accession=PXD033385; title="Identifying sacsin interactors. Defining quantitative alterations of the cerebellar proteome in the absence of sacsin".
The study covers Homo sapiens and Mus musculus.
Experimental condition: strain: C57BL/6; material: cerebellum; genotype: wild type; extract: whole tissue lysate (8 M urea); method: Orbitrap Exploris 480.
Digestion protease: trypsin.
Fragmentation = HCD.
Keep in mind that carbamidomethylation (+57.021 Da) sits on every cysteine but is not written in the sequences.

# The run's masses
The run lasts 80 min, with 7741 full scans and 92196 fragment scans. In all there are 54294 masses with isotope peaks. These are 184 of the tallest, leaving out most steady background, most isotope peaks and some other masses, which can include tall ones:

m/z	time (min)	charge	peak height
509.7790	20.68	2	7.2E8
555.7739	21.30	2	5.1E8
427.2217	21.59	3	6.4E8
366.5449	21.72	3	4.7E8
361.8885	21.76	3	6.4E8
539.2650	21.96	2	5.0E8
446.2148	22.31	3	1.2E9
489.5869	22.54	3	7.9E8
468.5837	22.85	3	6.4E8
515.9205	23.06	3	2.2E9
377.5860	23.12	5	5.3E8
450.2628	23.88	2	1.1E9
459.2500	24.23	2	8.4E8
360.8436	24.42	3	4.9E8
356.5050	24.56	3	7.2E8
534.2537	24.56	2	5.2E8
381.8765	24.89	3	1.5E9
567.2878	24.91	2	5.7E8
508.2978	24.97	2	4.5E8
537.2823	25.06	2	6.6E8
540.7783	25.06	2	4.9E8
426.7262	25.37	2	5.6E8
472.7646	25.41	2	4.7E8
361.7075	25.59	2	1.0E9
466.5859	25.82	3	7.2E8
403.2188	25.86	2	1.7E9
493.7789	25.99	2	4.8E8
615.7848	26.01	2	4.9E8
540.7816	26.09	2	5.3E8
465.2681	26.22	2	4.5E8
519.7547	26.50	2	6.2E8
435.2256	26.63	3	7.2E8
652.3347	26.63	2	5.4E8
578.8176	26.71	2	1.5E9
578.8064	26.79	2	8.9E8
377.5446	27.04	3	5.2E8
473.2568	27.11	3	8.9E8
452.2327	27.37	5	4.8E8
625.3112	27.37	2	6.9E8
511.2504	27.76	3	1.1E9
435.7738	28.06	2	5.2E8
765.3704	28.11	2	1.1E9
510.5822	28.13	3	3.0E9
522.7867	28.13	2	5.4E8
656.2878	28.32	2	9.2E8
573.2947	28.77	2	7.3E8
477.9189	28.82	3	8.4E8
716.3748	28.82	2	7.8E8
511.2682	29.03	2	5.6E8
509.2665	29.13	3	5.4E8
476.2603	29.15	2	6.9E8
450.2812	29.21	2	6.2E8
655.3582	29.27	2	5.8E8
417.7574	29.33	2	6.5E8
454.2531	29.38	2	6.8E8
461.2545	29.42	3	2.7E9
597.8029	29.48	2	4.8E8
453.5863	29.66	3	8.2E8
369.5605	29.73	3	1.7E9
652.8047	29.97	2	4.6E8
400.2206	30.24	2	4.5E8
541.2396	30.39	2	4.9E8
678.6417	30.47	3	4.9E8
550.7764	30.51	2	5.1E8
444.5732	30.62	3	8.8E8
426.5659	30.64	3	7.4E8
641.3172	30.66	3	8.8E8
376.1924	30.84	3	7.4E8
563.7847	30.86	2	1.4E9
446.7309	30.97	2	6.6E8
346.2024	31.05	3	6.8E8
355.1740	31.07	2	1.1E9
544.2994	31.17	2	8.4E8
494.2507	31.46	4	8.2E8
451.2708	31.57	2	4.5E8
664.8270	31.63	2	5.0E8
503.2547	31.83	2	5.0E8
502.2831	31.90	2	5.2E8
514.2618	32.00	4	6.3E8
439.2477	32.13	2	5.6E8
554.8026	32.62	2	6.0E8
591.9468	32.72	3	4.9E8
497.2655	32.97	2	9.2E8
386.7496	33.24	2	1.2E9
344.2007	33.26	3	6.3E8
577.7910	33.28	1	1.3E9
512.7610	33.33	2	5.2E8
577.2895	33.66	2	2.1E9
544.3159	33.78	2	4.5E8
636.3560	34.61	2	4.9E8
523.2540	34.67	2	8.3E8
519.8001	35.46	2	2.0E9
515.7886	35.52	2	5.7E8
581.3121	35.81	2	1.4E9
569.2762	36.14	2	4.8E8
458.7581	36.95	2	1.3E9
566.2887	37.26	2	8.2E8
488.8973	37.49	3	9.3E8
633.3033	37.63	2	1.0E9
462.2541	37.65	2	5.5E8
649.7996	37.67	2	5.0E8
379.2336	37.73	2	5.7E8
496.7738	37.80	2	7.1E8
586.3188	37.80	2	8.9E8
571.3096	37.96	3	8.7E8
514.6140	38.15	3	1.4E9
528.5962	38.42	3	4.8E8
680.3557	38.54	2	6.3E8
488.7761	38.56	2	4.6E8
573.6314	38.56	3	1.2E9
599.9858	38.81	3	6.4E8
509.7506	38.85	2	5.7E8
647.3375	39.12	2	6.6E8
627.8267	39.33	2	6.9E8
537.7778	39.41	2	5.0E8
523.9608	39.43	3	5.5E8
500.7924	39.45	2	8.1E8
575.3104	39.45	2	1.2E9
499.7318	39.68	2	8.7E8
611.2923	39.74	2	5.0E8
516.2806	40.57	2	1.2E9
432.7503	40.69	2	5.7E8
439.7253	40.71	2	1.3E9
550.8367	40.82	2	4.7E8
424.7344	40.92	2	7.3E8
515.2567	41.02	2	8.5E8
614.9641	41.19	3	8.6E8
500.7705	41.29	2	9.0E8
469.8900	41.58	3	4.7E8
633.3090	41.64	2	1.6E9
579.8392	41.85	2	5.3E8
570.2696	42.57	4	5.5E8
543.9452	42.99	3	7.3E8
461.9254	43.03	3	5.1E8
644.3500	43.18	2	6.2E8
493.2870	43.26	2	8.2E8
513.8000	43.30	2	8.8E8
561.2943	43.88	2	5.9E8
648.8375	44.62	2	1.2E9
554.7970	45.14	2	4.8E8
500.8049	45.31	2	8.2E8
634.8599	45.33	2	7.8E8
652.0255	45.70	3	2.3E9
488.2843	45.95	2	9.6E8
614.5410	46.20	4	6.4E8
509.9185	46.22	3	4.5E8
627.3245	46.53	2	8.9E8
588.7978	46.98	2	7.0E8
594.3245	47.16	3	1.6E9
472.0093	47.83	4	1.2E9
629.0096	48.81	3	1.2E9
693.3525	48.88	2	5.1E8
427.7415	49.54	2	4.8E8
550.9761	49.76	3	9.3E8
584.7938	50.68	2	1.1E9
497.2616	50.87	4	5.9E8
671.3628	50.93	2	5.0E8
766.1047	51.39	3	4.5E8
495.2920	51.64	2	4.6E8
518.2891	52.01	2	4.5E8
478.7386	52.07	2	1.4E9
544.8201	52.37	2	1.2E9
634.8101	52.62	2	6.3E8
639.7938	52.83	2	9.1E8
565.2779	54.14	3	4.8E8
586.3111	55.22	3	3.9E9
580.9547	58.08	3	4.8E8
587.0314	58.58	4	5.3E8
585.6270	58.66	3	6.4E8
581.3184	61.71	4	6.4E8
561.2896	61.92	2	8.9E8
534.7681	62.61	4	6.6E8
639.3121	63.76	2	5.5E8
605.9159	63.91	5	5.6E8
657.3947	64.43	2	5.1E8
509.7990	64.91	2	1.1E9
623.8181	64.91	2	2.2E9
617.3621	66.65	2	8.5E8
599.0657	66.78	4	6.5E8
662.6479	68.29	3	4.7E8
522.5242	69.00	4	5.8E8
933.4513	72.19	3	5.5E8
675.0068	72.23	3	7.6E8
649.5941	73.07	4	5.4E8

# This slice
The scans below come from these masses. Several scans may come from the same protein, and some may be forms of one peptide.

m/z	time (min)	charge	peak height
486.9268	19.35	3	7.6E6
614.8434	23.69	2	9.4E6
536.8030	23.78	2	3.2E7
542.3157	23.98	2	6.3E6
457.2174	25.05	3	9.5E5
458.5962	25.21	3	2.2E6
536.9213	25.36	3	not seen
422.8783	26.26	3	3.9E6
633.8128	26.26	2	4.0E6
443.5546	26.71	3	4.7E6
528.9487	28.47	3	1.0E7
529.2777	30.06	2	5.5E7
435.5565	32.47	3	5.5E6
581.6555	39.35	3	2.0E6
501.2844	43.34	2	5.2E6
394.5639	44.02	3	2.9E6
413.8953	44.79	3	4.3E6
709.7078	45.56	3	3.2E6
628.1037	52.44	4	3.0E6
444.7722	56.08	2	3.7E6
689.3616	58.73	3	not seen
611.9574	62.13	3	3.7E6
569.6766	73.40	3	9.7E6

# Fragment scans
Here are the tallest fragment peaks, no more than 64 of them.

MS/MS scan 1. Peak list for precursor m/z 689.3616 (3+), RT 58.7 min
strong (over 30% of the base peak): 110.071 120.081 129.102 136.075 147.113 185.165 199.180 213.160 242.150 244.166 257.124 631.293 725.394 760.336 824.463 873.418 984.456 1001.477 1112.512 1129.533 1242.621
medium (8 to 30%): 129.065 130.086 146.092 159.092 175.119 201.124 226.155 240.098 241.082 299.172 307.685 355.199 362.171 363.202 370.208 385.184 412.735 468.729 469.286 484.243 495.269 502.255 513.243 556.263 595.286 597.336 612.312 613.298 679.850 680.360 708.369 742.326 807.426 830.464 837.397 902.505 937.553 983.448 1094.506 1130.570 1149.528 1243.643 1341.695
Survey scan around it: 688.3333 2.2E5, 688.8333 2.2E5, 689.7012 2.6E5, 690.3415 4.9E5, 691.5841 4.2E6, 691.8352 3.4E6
Candidate sequences:
1. LVAGQQQVLQQLEEEEPK (confidence 0.99)
Annotated peaks: 147.113 y1 +K | 244.166 y2 +P | 502.255 y4 +EE | 631.293 y5 +E | 760.336 y6 +E | 873.418 y7 +L | 1001.477 y8 +Q | 1129.533 y9 +Q | 1242.621 y10 +L | 1341.695 y11 +V | 213.160 b2 +LV | 597.336 b6 | 725.394 b7 +Q | 824.463 b8 +V | 937.553 b9 +L | 129.102 y1-H2O | 130.086 y1-NH3 | 226.155 y2-H2O | 355.199 y3-H2O | 484.243 y4-H2O | 742.326 y6-H2O | 984.456 y8-NH3 | 1112.512 y9-NH3 | 556.263 y9-H2O 2+ | 613.298 y10-NH3 2+ | 708.369 b7-NH3 | 185.165 a2 | 129.065 int. AG | 242.150 int. LQ | 257.124 int. QQ | 370.208 int. LQQ | 385.184 int. QQQ

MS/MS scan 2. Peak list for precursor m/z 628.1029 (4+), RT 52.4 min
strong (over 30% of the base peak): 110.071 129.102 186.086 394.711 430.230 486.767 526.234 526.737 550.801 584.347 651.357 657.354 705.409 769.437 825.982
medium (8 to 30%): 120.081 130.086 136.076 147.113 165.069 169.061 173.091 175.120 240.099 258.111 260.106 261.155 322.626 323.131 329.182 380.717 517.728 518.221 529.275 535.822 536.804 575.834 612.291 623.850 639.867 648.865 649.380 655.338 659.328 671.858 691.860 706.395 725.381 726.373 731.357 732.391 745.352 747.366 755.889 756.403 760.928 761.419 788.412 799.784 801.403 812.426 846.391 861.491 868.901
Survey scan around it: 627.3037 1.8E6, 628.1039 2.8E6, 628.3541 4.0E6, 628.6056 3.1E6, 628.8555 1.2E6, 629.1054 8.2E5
Candidate sequences:
1. (+42.01)-AGARPGVHALQLEPPTVVETLRR (confidence 0.90)
Annotated peaks: 175.120 y1 +R | 535.822 y9 2+ | 584.347 y10 2+ +P | 648.865 y11 2+ +E | 705.409 y12 2+ +L | 769.437 y13 2+ +Q | 825.982 y14 2+ +L | 861.491 y15 2+ +A | 651.357 b7 | 788.412 b8 +H | 394.711 b8 2+ | 430.230 b9 2+ +A | 486.767 b10 2+ +L | 550.801 b11 2+ +Q | 671.858 b13 2+ +LE | 329.182 y5-NH3 2+ | 575.834 y10-NH3 2+ | 639.867 y11-H2O 2+ | 760.928 y13-NH3 2+ | 623.850 prec-NH3 4+ | 110.071 imm(H)

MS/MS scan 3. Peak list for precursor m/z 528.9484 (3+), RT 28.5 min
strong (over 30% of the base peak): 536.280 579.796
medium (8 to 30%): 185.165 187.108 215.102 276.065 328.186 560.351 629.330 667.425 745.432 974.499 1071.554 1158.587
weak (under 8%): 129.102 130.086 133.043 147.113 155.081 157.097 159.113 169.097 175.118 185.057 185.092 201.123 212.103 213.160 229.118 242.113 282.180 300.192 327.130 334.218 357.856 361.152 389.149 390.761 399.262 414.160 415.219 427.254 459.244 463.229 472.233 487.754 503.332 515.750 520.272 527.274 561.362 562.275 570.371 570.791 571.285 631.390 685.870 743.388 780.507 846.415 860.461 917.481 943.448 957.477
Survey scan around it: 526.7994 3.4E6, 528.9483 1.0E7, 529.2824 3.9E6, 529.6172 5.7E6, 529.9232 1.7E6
Candidate sequences:
1. VDIVSPGGDNAGSLRK (confidence 0.99)
Annotated peaks: 147.113 y1 +K | 503.332 y4 +SLR | 560.351 y5 +G | 631.390 y6 +A | 745.432 y7 +N | 860.461 y8 +D | 917.481 y9 +G | 459.244 y9 2+ | 974.499 y10 +G | 487.754 y10 2+ | 1071.554 y11 +P | 536.280 y11 2+ | 1158.587 y12 +S | 579.796 y12 2+ | 629.330 y13 2+ +V | 685.870 y14 2+ +I | 743.388 y15 2+ +D | 215.102 b2 +VD | 328.186 b3 +I | 427.254 b4 +V | 129.102 y1-H2O | 130.086 y1-NH3 | 957.477 y10-NH3 | 527.274 y11-H2O 2+ | 570.791 y12-H2O 2+ | 571.285 y12-NH3 2+ | 187.108 a2 | 300.192 a3 | 399.262 a4 | 155.081 int. PG | 157.097 int. SP-CO | 185.092 int. SP | 185.165 int. IV-CO | 201.123 int. SL | 212.103 int. PGG | 213.160 int. IV | 229.118 int. DI | 242.113 int. SPG | 327.130 int. PGGD | 415.219 int. DIVS

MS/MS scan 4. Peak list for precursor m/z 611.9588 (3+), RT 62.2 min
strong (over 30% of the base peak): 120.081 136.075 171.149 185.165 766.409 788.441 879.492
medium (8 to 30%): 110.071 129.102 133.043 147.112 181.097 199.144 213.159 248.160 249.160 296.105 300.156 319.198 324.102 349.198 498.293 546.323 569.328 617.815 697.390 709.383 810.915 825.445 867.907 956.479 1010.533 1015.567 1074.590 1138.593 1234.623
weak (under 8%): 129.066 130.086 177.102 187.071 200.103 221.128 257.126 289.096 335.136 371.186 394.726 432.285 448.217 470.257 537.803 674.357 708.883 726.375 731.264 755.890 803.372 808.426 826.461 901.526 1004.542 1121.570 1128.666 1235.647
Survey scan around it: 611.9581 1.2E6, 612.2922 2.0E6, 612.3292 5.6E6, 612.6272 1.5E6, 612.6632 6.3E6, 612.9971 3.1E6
Candidate sequences:
1. YCYICPDIVREFAK (confidence 0.90)
Annotated peaks: 147.112 y1 +K | 1074.590 y9 | 537.803 y9 2+ | 1234.623 y10 +C | 617.815 y10 2+ | 674.357 y11 2+ +I | 755.890 y12 2+ +Y | 324.102 b2 +YC | 129.102 y1-H2O | 130.086 y1-NH3 | 296.105 a2 | 120.081 imm(F) | 133.043 imm(C(cam)) | 136.075 imm(Y)

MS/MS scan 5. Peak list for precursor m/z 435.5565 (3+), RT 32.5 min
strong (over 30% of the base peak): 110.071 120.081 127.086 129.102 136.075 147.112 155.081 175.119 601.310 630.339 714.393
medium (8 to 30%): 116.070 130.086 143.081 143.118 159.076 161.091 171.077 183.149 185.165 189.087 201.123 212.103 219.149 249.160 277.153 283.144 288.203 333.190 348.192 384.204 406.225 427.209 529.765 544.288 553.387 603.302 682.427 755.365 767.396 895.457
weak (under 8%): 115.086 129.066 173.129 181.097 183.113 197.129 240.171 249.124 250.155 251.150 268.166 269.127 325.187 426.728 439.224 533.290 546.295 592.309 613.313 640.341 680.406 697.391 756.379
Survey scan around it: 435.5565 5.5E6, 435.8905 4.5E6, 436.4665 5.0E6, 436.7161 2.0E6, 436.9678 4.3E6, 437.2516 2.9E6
Candidate sequences:
1. VFYQHPNLMR (confidence 0.99)
Annotated peaks: 175.119 y1 +R | 533.290 y4 +NLM | 630.339 y5 +P | 767.396 y6 +H | 384.204 y6 2+ | 895.457 y7 +Q | 529.765 y8 2+ +Y | 603.302 y9 2+ +F | 613.313 y5-NH3 | 755.365 b6-NH3 | 219.149 a2 | 325.187 int. PNL | 110.071 imm(H) | 120.081 imm(F) | 136.075 imm(Y)

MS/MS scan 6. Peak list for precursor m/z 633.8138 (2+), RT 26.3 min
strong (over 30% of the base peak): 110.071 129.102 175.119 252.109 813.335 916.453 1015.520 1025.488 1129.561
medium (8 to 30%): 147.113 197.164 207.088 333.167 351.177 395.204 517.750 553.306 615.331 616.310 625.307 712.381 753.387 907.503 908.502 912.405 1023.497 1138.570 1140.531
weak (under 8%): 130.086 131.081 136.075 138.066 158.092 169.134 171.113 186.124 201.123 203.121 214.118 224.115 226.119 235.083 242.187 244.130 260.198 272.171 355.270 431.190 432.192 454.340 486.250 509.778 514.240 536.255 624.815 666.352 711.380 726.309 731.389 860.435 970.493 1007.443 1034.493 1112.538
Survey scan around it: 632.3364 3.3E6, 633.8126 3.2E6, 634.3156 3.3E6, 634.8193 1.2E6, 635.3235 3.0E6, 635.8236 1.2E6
Candidate sequences:
1. HNVYSIYNTR (confidence 0.99)
Annotated peaks: 175.119 y1 +R | 666.352 y5 | 753.387 y6 +S | 916.453 y7 +Y | 1015.520 y8 +V | 1129.561 y9 +N | 252.109 b2 +HN | 351.177 b3 +V | 514.240 b4 +Y | 158.092 y1-NH3 | 1112.538 y9-NH3 | 235.083 b2-NH3 | 333.167 b3-H2O | 224.115 a2 | 624.815 prec-H2O 2+ | 625.307 prec-NH3 2+ | 186.124 int. NV-CO | 201.123 int. SI | 214.118 int. NV | 110.071 imm(H) | 136.075 imm(Y)

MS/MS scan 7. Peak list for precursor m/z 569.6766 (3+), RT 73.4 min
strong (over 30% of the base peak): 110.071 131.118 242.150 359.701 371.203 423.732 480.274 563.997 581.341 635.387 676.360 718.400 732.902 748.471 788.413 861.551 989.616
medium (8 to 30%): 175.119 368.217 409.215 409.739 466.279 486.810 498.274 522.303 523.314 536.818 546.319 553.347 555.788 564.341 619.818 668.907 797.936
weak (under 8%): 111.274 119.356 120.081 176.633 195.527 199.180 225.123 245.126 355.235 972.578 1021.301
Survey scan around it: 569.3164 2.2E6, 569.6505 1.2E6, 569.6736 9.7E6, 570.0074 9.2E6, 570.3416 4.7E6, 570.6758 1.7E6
Candidate sequences:
1. RVDPLHQLILLFSR (confidence 0.90)
Annotated peaks: 175.119 y1 +R | 409.215 y3 +FS | 522.303 y4 +L | 635.387 y5 +L | 748.471 y6 +I | 861.551 y7 +L | 989.616 y8 +Q | 668.907 y11 2+ +PLH | 371.203 b3 +RVD | 581.341 b5 +PL | 718.400 b6 +H | 359.701 b6 2+ | 423.732 b7 2+ +Q | 480.274 b8 2+ +L | 536.818 b9 2+ +I | 245.126 y2-NH3 | 972.578 y8-NH3 | 120.081 b2-NH3 2+ | 553.347 a5 | 563.997 prec-NH3 3+ | 242.150 int. QL | 355.235 int. QLI | 110.071 imm(H)

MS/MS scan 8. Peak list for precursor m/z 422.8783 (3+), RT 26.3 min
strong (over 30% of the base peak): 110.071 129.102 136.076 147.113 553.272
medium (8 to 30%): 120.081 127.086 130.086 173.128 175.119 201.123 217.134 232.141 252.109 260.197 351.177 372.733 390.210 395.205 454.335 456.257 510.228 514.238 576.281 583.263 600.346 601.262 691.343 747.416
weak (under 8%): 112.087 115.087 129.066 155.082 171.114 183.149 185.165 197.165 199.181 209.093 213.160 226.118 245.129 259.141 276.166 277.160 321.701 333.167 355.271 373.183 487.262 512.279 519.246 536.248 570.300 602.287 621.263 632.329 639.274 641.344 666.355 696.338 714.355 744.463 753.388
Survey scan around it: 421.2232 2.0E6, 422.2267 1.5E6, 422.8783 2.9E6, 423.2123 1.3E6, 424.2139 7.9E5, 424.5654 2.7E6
Same neutral mass as scan 6, at another charge and at about the same time. Recurring here: that scan's b2, b3, b4, y1, y5 and y6.
Candidate sequences:
1. HNVYSIYNTR (confidence 0.99)
Annotated peaks: 175.119 y1 +R | 276.166 y2 +T | 390.210 y3 +N | 553.272 y4 +Y | 666.355 y5 +I | 753.388 y6 +S | 252.109 b2 +HN | 351.177 b3 +V | 514.238 b4 +Y | 714.355 b6 +SI | 259.141 y2-NH3 | 373.183 y3-NH3 | 536.248 y4-NH3 | 333.167 b3-H2O | 583.263 b5-H2O | 696.338 b6-H2O | 173.128 int. SI-CO | 201.123 int. SI | 110.071 imm(H) | 112.087 imm(R-NH3) | 136.076 imm(Y)

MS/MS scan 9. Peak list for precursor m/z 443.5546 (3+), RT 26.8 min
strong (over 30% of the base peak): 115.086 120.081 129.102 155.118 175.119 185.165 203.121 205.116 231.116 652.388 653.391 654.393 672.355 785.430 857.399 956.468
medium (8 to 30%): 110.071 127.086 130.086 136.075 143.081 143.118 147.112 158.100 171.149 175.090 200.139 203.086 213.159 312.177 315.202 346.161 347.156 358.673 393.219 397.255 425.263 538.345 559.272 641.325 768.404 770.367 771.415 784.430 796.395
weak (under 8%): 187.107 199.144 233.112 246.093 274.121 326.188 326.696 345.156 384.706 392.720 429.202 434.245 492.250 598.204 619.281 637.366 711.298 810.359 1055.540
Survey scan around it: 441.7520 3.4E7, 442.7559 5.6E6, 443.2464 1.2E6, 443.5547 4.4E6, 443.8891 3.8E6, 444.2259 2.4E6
Candidate sequences:
1. AAMVVSEEDHLK (confidence 0.99)
Annotated peaks: 147.112 y1 +K | 397.255 y3 +HL | 641.325 y5 +ED | 770.367 y6 +E | 857.399 y7 +S | 429.202 y7 2+ | 956.468 y8 +V | 1055.540 y9 +V | 143.081 b2 +AA | 274.121 b3 +M | 129.102 y1-H2O | 130.086 y1-NH3 | 115.086 a2 | 110.071 imm(H)

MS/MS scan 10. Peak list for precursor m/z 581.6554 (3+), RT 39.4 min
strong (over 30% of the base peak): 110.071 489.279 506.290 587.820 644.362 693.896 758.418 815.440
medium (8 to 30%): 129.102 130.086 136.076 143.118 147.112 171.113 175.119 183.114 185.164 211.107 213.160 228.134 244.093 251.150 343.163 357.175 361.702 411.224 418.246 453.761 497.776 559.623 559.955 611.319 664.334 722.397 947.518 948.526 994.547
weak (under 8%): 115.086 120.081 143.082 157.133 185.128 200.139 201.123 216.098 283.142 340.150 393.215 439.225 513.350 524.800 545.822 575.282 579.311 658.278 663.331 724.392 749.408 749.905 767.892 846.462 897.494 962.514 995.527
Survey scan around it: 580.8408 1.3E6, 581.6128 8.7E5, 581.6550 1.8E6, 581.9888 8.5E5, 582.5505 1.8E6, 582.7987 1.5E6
Candidate sequences:
1. LNEVLYPPLRSSQAR (confidence 0.99)
Annotated peaks: 175.119 y1 +R | 506.290 y9 2+ | 587.820 y10 2+ +Y | 644.362 y11 2+ +L | 693.896 y12 2+ +V | 758.418 y13 2+ +E | 815.440 y14 2+ +N | 228.134 b2 +LN | 357.175 b3 +E | 749.408 b13 2+ | 897.494 y8-NH3 | 994.547 y9-NH3 | 497.776 y9-NH3 2+ | 579.311 y10-NH3 2+ | 749.905 y13-NH3 2+ | 211.107 b2-NH3 | 340.150 b3-NH3 | 200.139 a2 | 185.164 int. VL-CO | 213.160 int. VL | 216.098 int. SQ | 244.093 int. NE | 343.163 int. NEV | 136.076 imm(Y)

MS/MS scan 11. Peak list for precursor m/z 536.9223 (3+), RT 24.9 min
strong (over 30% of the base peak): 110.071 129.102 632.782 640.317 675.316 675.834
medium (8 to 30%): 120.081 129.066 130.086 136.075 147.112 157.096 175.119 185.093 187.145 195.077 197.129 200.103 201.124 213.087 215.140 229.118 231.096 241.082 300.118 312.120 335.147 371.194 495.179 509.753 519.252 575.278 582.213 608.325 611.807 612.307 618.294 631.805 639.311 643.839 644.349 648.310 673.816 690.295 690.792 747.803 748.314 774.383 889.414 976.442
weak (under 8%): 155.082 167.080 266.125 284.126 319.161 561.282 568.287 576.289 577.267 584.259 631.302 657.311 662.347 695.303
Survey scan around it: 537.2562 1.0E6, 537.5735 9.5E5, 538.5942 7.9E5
Candidate sequences:
1. EEAGSLRNEESM(+15.99)LK (confidence 0.90)
Annotated peaks: 147.112 y1 +K | 568.287 y9 2+ | 611.807 y10 2+ +S | 640.317 y11 2+ +G | 675.834 y12 2+ +A | 129.102 y1-H2O | 130.086 y1-NH3 | 631.805 y11-NH3 2+ | 643.839 y12-CH4SO 2+ | 241.082 b2-H2O | 312.120 b3-H2O | 231.096 a2 | 612.307 y10 2+ iso1

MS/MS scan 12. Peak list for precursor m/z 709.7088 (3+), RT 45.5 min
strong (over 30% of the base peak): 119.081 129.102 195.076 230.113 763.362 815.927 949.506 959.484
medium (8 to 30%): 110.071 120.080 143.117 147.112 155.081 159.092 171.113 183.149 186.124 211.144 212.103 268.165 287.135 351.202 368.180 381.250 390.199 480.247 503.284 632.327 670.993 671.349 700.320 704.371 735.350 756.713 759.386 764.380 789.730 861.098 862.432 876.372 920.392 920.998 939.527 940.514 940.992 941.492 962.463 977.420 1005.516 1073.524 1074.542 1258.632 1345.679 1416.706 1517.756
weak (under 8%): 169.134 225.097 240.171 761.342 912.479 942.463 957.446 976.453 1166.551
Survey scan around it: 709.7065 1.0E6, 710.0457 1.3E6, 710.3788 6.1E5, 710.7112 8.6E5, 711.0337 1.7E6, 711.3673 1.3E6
Candidate sequences:
1. TQGPILTASGKNPVMELNEK (confidence 0.99)
Annotated peaks: 147.112 y1 +K | 390.199 y3 +NE | 503.284 y4 +L | 632.327 y5 +E | 763.362 y6 +M | 862.432 y7 +V | 959.484 y8 +P | 480.247 y8 2+ | 1073.524 y9 +N | 1258.632 y11 +GK | 1345.679 y12 +S | 1416.706 y13 +A | 1517.756 y14 +T | 759.386 y14 2+ | 815.927 y15 2+ +L | 920.998 y17 2+ +PI | 949.506 y18 2+ +G | 230.113 b2 +TQ | 287.135 b3 +G | 129.102 y1-H2O | 942.463 y8-NH3 | 912.479 y17-NH3 2+ | 940.992 y18-NH3 2+ | 212.103 b2-H2O | 155.081 int. GP | 183.149 int. PI-CO | 186.124 int. GK | 211.144 int. PI | 268.165 int. GPI | 381.250 int. GPIL | 941.492 y18-NH3 2+ iso1

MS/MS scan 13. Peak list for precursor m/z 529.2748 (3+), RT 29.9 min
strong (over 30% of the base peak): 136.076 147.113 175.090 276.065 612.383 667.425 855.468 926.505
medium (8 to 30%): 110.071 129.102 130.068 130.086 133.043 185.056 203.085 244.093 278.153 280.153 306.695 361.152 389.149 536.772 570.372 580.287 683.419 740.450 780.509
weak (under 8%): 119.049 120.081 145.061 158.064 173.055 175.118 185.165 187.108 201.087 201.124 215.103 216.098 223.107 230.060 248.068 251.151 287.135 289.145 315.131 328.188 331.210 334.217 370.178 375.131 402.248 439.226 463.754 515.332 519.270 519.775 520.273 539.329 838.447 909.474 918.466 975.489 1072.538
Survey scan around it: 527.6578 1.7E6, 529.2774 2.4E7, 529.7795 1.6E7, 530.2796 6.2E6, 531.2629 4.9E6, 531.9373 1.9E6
Relative to scan 3, the neutral mass is about 0.98 Da heavier. The peaks in common include scan 3's b2, b3 and y1. Shifted by that mass, divided by the ion's charge: scan 3's y9 to 918.466, y10 to 975.489, y11 to 1072.538, y11 2+ to 536.772, y12 2+ to 580.287.
Candidate sequences:
1. VDIVSPGGDN(+0.98)AGSLRK (confidence 0.65)
2. another sequence or form (confidence 0.35)
Annotated peaks: 147.113 y1 +K | 918.466 y9 | 975.489 y10 +G | 1072.538 y11 +P | 536.772 y11 2+ | 580.287 y12 2+ +S | 215.103 b2 +VD | 328.188 b3 +I | 129.102 y1-H2O | 130.086 y1-NH3 | 187.108 a2

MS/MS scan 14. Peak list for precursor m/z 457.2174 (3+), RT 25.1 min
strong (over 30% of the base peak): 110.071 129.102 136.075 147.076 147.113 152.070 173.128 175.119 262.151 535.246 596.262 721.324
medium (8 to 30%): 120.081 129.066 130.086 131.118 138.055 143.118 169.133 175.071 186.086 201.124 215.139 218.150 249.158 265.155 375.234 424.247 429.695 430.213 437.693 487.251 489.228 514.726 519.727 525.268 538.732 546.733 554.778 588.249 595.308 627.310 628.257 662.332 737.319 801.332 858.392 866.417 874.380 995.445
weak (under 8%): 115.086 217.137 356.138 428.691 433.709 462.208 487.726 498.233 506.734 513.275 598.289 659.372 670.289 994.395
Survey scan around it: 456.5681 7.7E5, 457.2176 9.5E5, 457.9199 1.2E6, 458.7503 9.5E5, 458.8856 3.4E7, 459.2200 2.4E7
Candidate sequences:
1. SSSLEGFHSQYK (confidence 0.99)
Annotated peaks: 147.113 y1 +K | 525.268 y4 +SQY | 662.332 y5 +H | 866.417 y7 +GF | 433.709 y7 2+ | 995.445 y8 +E | 498.233 y8 2+ | 554.778 y9 2+ +L | 598.289 y10 2+ +S | 175.071 b2 +SS | 129.102 y1-H2O | 130.086 y1-NH3 | 489.228 y8-H2O 2+ | 147.076 a2 | 110.071 imm(H) | 120.081 imm(F) | 136.075 imm(Y)

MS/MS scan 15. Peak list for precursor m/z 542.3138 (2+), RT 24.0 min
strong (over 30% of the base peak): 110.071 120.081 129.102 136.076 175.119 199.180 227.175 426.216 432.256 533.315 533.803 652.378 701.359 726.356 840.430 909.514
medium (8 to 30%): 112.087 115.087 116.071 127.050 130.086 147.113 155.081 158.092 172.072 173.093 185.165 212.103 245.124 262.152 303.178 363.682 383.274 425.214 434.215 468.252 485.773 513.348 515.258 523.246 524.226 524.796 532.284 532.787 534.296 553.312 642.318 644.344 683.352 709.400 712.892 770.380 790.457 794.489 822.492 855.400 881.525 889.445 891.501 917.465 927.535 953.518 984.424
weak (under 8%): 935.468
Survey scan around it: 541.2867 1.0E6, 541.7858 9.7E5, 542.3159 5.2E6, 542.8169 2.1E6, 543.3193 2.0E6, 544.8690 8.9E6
Candidate sequences:
1. ILRGPDGLSR (confidence 0.90)
Annotated peaks: 175.119 y1 +R | 262.152 y2 +S | 432.256 y4 +GL | 701.359 y7 +GPD | 485.773 y9 2+ +LR | 227.175 b2 +IL | 383.274 b3 +R | 652.378 b6 +GPD | 709.400 b7 +G | 909.514 b9 +LS | 158.092 y1-NH3 | 245.124 y2-NH3 | 683.352 y7-H2O | 840.430 y8-NH3 | 953.518 y9-NH3 | 891.501 b9-H2O | 199.180 a2 | 881.525 a9 | 533.315 prec-H2O 2+ | 533.803 prec-NH3 2+ | 155.081 int. GP | 112.087 imm(R-NH3)

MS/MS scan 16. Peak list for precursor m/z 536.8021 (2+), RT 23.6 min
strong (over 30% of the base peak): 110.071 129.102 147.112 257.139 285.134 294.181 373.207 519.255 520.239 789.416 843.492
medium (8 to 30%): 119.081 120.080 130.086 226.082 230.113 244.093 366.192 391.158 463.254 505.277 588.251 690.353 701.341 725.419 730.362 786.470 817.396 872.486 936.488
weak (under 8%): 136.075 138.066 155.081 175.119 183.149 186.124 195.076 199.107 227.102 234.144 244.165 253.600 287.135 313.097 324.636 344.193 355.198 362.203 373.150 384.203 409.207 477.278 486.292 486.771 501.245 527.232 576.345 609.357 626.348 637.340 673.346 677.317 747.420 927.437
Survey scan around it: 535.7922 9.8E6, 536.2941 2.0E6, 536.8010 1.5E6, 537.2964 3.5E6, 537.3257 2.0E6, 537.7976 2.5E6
Against scan 12, this peptide measures about 1054.51 Da lighter. The peaks in common include that scan's b2, b3 and y1.
Candidate sequences:
1. TQGPILTASGK (confidence 0.99)
Annotated peaks: 147.112 y1 +K | 362.203 y4 +ASG | 463.254 y5 +T | 786.470 y8 +PIL | 843.492 y9 +G | 230.113 b2 +TQ | 287.135 b3 +G | 129.102 y1-H2O | 130.086 y1-NH3 | 186.124 y2-H2O | 344.193 y4-H2O | 477.278 y10-H2O 2+
Likely interfering peptide: HFVGM(+15.99)LPEK, 2+, precursor 537.28. Ions: 285.134 b2 | 373.207 y3 | 384.203 b3 | 486.292 y4 | 701.341 b6 | 789.416 y7 | 927.437 b8 | 936.488 y8

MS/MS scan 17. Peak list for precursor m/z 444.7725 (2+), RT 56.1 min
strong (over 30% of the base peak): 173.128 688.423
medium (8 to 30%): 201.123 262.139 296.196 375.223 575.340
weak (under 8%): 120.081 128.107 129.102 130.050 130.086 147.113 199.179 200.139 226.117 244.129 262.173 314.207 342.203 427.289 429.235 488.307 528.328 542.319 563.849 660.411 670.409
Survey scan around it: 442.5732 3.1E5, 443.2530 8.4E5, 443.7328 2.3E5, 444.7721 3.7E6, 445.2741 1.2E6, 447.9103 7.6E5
Candidate sequences:
1. SIISLLDK (confidence 0.98)
Annotated peaks: 147.113 y1 +K | 262.139 y2 +D | 375.223 y3 +L | 488.307 y4 +L | 575.340 y5 +S | 688.423 y6 +I | 201.123 b2 +SI | 314.207 b3 +I | 129.102 y1-H2O | 130.086 y1-NH3 | 244.129 y2-H2O | 670.409 y6-H2O | 296.196 b3-H2O | 173.128 a2 | 342.203 int. LLD | 427.289 int. IISL | 429.235 int. SLLD

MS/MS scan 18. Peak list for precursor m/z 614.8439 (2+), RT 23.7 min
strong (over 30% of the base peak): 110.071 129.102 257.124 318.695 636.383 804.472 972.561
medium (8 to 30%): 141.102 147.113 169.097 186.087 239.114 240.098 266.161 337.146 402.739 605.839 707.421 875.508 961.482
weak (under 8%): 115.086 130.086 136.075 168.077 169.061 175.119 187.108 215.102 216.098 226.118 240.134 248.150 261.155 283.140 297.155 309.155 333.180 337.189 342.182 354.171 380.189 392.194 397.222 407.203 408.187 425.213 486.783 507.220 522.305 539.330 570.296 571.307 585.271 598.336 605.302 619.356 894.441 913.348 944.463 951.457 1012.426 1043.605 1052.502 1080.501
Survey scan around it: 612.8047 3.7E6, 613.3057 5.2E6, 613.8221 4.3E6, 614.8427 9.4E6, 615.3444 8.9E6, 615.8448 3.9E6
Candidate sequences:
1. QGAPAPAPPPAVR (confidence 0.99)
Annotated peaks: 175.119 y1 +R | 539.330 y5 | 636.383 y6 +P | 318.695 y6 2+ | 707.421 y7 +A | 804.472 y8 +P | 402.739 y8 2+ | 875.508 y9 +A | 972.561 y10 +P | 486.783 y10 2+ | 1043.605 y11 +A | 522.305 y11 2+ | 186.087 b2 +QG | 257.124 b3 +A | 425.213 b5 +PA | 619.356 y6-NH3 | 168.077 b2-H2O | 169.061 b2-NH3 | 239.114 b3-H2O | 240.098 b3-NH3 | 407.203 b5-H2O | 408.187 b5-NH3 | 397.222 a5 | 605.839 prec-H2O 2+ | 141.102 int. AP-CO | 169.097 int. AP | 226.118 int. GAP | 240.134 int. APA | 297.155 int. GAPA | 337.189 int. APAP

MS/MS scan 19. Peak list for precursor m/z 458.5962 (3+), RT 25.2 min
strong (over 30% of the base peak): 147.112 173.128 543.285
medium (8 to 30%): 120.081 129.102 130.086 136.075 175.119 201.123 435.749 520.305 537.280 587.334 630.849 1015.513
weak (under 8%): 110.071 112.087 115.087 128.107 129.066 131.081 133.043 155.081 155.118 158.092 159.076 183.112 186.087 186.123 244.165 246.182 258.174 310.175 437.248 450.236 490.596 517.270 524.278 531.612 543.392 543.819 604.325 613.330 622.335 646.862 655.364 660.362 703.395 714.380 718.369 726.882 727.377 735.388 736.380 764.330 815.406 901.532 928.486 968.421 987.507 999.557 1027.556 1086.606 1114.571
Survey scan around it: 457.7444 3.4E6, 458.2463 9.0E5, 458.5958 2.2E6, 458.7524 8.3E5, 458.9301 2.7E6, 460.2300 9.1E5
Candidate sequences:
1. LSSGQAERVSLVK (confidence 0.99)
Annotated peaks: 147.112 y1 +K | 246.182 y2 +V | 543.819 y10 2+ | 587.334 y11 2+ +S | 630.849 y12 2+ +S | 201.123 b2 +LS | 928.486 b9 | 1015.513 b10 +S | 129.102 y1-H2O | 130.086 y1-NH3 | 622.335 y12-NH3 2+ | 183.112 b2-H2O | 173.128 a2 | 158.092 int. GQ-CO | 186.087 int. GQ | 112.087 imm(R-NH3)

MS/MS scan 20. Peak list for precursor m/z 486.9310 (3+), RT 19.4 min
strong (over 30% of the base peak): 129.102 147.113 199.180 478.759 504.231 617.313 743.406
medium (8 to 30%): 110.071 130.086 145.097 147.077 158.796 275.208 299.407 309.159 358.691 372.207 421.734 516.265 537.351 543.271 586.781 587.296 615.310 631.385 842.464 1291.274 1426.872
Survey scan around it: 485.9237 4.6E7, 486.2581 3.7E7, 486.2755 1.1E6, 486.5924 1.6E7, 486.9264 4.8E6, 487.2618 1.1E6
Candidate sequences:
1. TAHGHLVPDRIDK (confidence 0.90)
Annotated peaks: 147.113 y1 +K | 743.406 y6 | 372.207 y6 2+ | 842.464 y7 +V | 421.734 y7 2+ | 504.231 b5 | 617.313 b6 +L | 309.159 b6 2+ | 358.691 b7 2+ +V | 129.102 y1-H2O | 130.086 y1-NH3 | 145.097 a2 | 110.071 imm(H)

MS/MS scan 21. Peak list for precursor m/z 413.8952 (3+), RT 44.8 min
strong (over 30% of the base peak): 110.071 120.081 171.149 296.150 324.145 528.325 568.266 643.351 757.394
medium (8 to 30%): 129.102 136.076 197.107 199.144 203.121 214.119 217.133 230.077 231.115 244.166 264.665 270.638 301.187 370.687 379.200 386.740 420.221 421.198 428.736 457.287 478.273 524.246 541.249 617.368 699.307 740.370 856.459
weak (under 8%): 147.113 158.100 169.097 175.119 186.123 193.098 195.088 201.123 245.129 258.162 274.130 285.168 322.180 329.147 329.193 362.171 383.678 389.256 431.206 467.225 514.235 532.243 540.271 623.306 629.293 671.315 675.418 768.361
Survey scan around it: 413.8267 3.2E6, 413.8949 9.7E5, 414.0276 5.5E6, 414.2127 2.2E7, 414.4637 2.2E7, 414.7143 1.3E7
Candidate sequences:
1. KFIIDVGYER (confidence 0.90)
Annotated peaks: 175.119 y1 +R | 467.225 y3 +YE | 524.246 y4 +G | 623.306 y5 +V | 389.256 b3 +KFI | 617.368 b5 +ID | 258.162 b2-H2O | 186.123 b3-H2O 2+ | 120.081 imm(F) | 136.076 imm(Y)
Likely interfering peptide: HWPFMVVNDAGRPK, 4+, precursor 414.21. Ions: 147.113 y1 | 244.166 y2 | 324.145 b2 | 421.198 b3 | 457.287 y4 | 528.325 y5 | 568.266 b4 | 643.351 y6 | 699.307 b5 | 757.394 y7 | 856.459 y8

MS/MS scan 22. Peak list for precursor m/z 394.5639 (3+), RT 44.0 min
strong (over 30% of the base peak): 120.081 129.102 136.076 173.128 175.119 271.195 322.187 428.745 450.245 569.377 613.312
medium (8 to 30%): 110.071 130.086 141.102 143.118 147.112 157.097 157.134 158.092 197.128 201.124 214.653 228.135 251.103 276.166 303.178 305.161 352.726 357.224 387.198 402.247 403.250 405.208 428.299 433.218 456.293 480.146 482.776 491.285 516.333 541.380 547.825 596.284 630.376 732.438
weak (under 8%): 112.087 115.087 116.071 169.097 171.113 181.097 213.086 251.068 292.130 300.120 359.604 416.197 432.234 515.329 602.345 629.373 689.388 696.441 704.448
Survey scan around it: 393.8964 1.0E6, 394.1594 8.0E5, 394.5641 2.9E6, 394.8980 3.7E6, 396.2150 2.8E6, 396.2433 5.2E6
Candidate sequences:
1. SLRVLYQFR (confidence 0.99)
Annotated peaks: 175.119 y1 +R | 322.187 y2 +F | 450.245 y3 +Q | 613.312 y4 +Y | 491.285 y7 2+ +RVL | 547.825 y8 2+ +L | 201.124 b2 +SL | 357.224 b3 +R | 456.293 b4 +V | 569.377 b5 +L | 732.438 b6 +Y | 158.092 y1-NH3 | 305.161 y2-NH3 | 432.234 y3-H2O | 433.218 y3-NH3 | 596.284 y4-NH3 | 482.776 y7-NH3 2+ | 173.128 a2 | 428.299 a4 | 541.380 a5 | 704.448 a6 | 292.130 int. YQ | 112.087 imm(R-NH3) | 120.081 imm(F) | 136.076 imm(Y)

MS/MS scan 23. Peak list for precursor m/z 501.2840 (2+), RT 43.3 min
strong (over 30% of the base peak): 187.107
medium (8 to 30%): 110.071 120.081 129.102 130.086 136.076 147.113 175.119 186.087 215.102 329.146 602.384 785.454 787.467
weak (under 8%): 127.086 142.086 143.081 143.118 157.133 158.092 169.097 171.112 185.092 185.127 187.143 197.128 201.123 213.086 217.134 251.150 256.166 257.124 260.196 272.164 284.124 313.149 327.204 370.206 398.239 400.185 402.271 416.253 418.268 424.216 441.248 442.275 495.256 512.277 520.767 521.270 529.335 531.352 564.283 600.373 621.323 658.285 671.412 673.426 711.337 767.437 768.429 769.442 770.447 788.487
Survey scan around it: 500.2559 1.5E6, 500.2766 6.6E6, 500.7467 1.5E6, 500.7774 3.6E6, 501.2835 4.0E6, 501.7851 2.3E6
Candidate sequences:
1. DVNAIAGTLK (confidence 0.99)
Annotated peaks: 147.113 y1 +K | 260.196 y2 +L | 418.268 y4 +GT | 602.384 y6 +IA | 673.426 y7 +A | 787.467 y8 +N | 215.102 b2 +DV | 329.146 b3 +N | 400.185 b4 +A | 129.102 y1-H2O | 130.086 y1-NH3 | 770.447 y8-NH3 | 495.256 b5-H2O | 187.107 a2 | 157.133 int. AI-CO | 158.092 int. NA-CO | 185.127 int. AI | 186.087 int. NA | 256.166 int. AIA | 370.206 int. NAIA | 398.239 int. VNAI

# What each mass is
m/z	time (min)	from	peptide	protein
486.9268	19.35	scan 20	TAHGHLVPDRIDK	Ryr2
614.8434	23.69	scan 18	QGAPAPAPPPAVR	Gprin1
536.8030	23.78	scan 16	TQGPILTASGK	Strbp
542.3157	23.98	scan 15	ILRGPDGLSR	Celf1 (or a close relative)
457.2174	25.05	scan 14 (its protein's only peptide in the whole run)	SSSLEGFHSQYK	Gab1 (rests on one peptide)
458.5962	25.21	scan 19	LSSGQAERVSLVK	Gprin1
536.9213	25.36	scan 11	EEAGSLRNEESM(+15.99)LK	Gprin1
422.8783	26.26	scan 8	HNVYSIYNTR	Ryr2
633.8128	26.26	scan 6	HNVYSIYNTR	Ryr2
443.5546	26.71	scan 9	AAMVVSEEDHLK	Ryr2
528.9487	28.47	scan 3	VDIVSPGGDNAGSLRK	Gprin1
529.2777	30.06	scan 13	VDIVSPGGDN(+0.98)AGSLRK (uncertain)	Gprin1, if the peptide is right
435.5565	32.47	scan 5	VFYQHPNLMR	Ryr2 (or a close relative)
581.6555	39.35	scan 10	LNEVLYPPLRSSQAR	Plcb3
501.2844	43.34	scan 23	DVNAIAGTLK	Bcr
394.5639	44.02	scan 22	SLRVLYQFR	Dnajc11
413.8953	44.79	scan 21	KFIIDVGYER	Actr3b
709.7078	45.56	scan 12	TQGPILTASGKNPVMELNEK	Strbp
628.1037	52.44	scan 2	(+42.01)-AGARPGVHALQLEPPTVVETLRR	Plcb3
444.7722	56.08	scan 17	SIISLLDK	Ryr2 (or a close relative)
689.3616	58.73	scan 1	LVAGQQQVLQQLEEEEPK	Plcb3
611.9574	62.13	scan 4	YCYICPDIVREFAK	Actr3b
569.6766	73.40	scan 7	RVDPLHQLILLFSR	Ryr2

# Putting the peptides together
- Scans 1, 2 and 10: 3 peptides of 1-phosphatidylinositol 4,5-bisphosphate phosphodiesterase beta-3 (Plcb3, P51432). These scans cover residues 2-24, 259-273 and 1150-1167 of its 1234 residues.
- Scans 3, 11, 18 and 19: 4 peptides of G protein-regulated inducer of neurite outgrowth 1 (Gprin1, Q3UNH4). These scans cover residues 122-135, 178-193, 376-388 and 874-886 of its 932 residues. Scan 13 may belong here too.
- Scans 4 and 21: 2 peptides of Actin-related protein 3B (Actr3b, Q641P0). These scans cover residues 231-244 and 266-275 of its 418 residues.
- Scans 5, 6, 7, 8, 9, 17 and 20: 6 peptides of Ryanodine receptor 2 (Ryr2, E9Q401). These scans cover residues 596-603, 1349-1361, 2153-2162, 3177-3186, 3329-3340 and 3659-3672 of its 4966 residues. 2 of the peptides could also come from a close relative.
- Scans 12 and 16: 2 peptides of Spermatid perinuclear RNA-binding protein (Strbp, Q91WM1). These scans cover residues 502-521 of its 672 residues.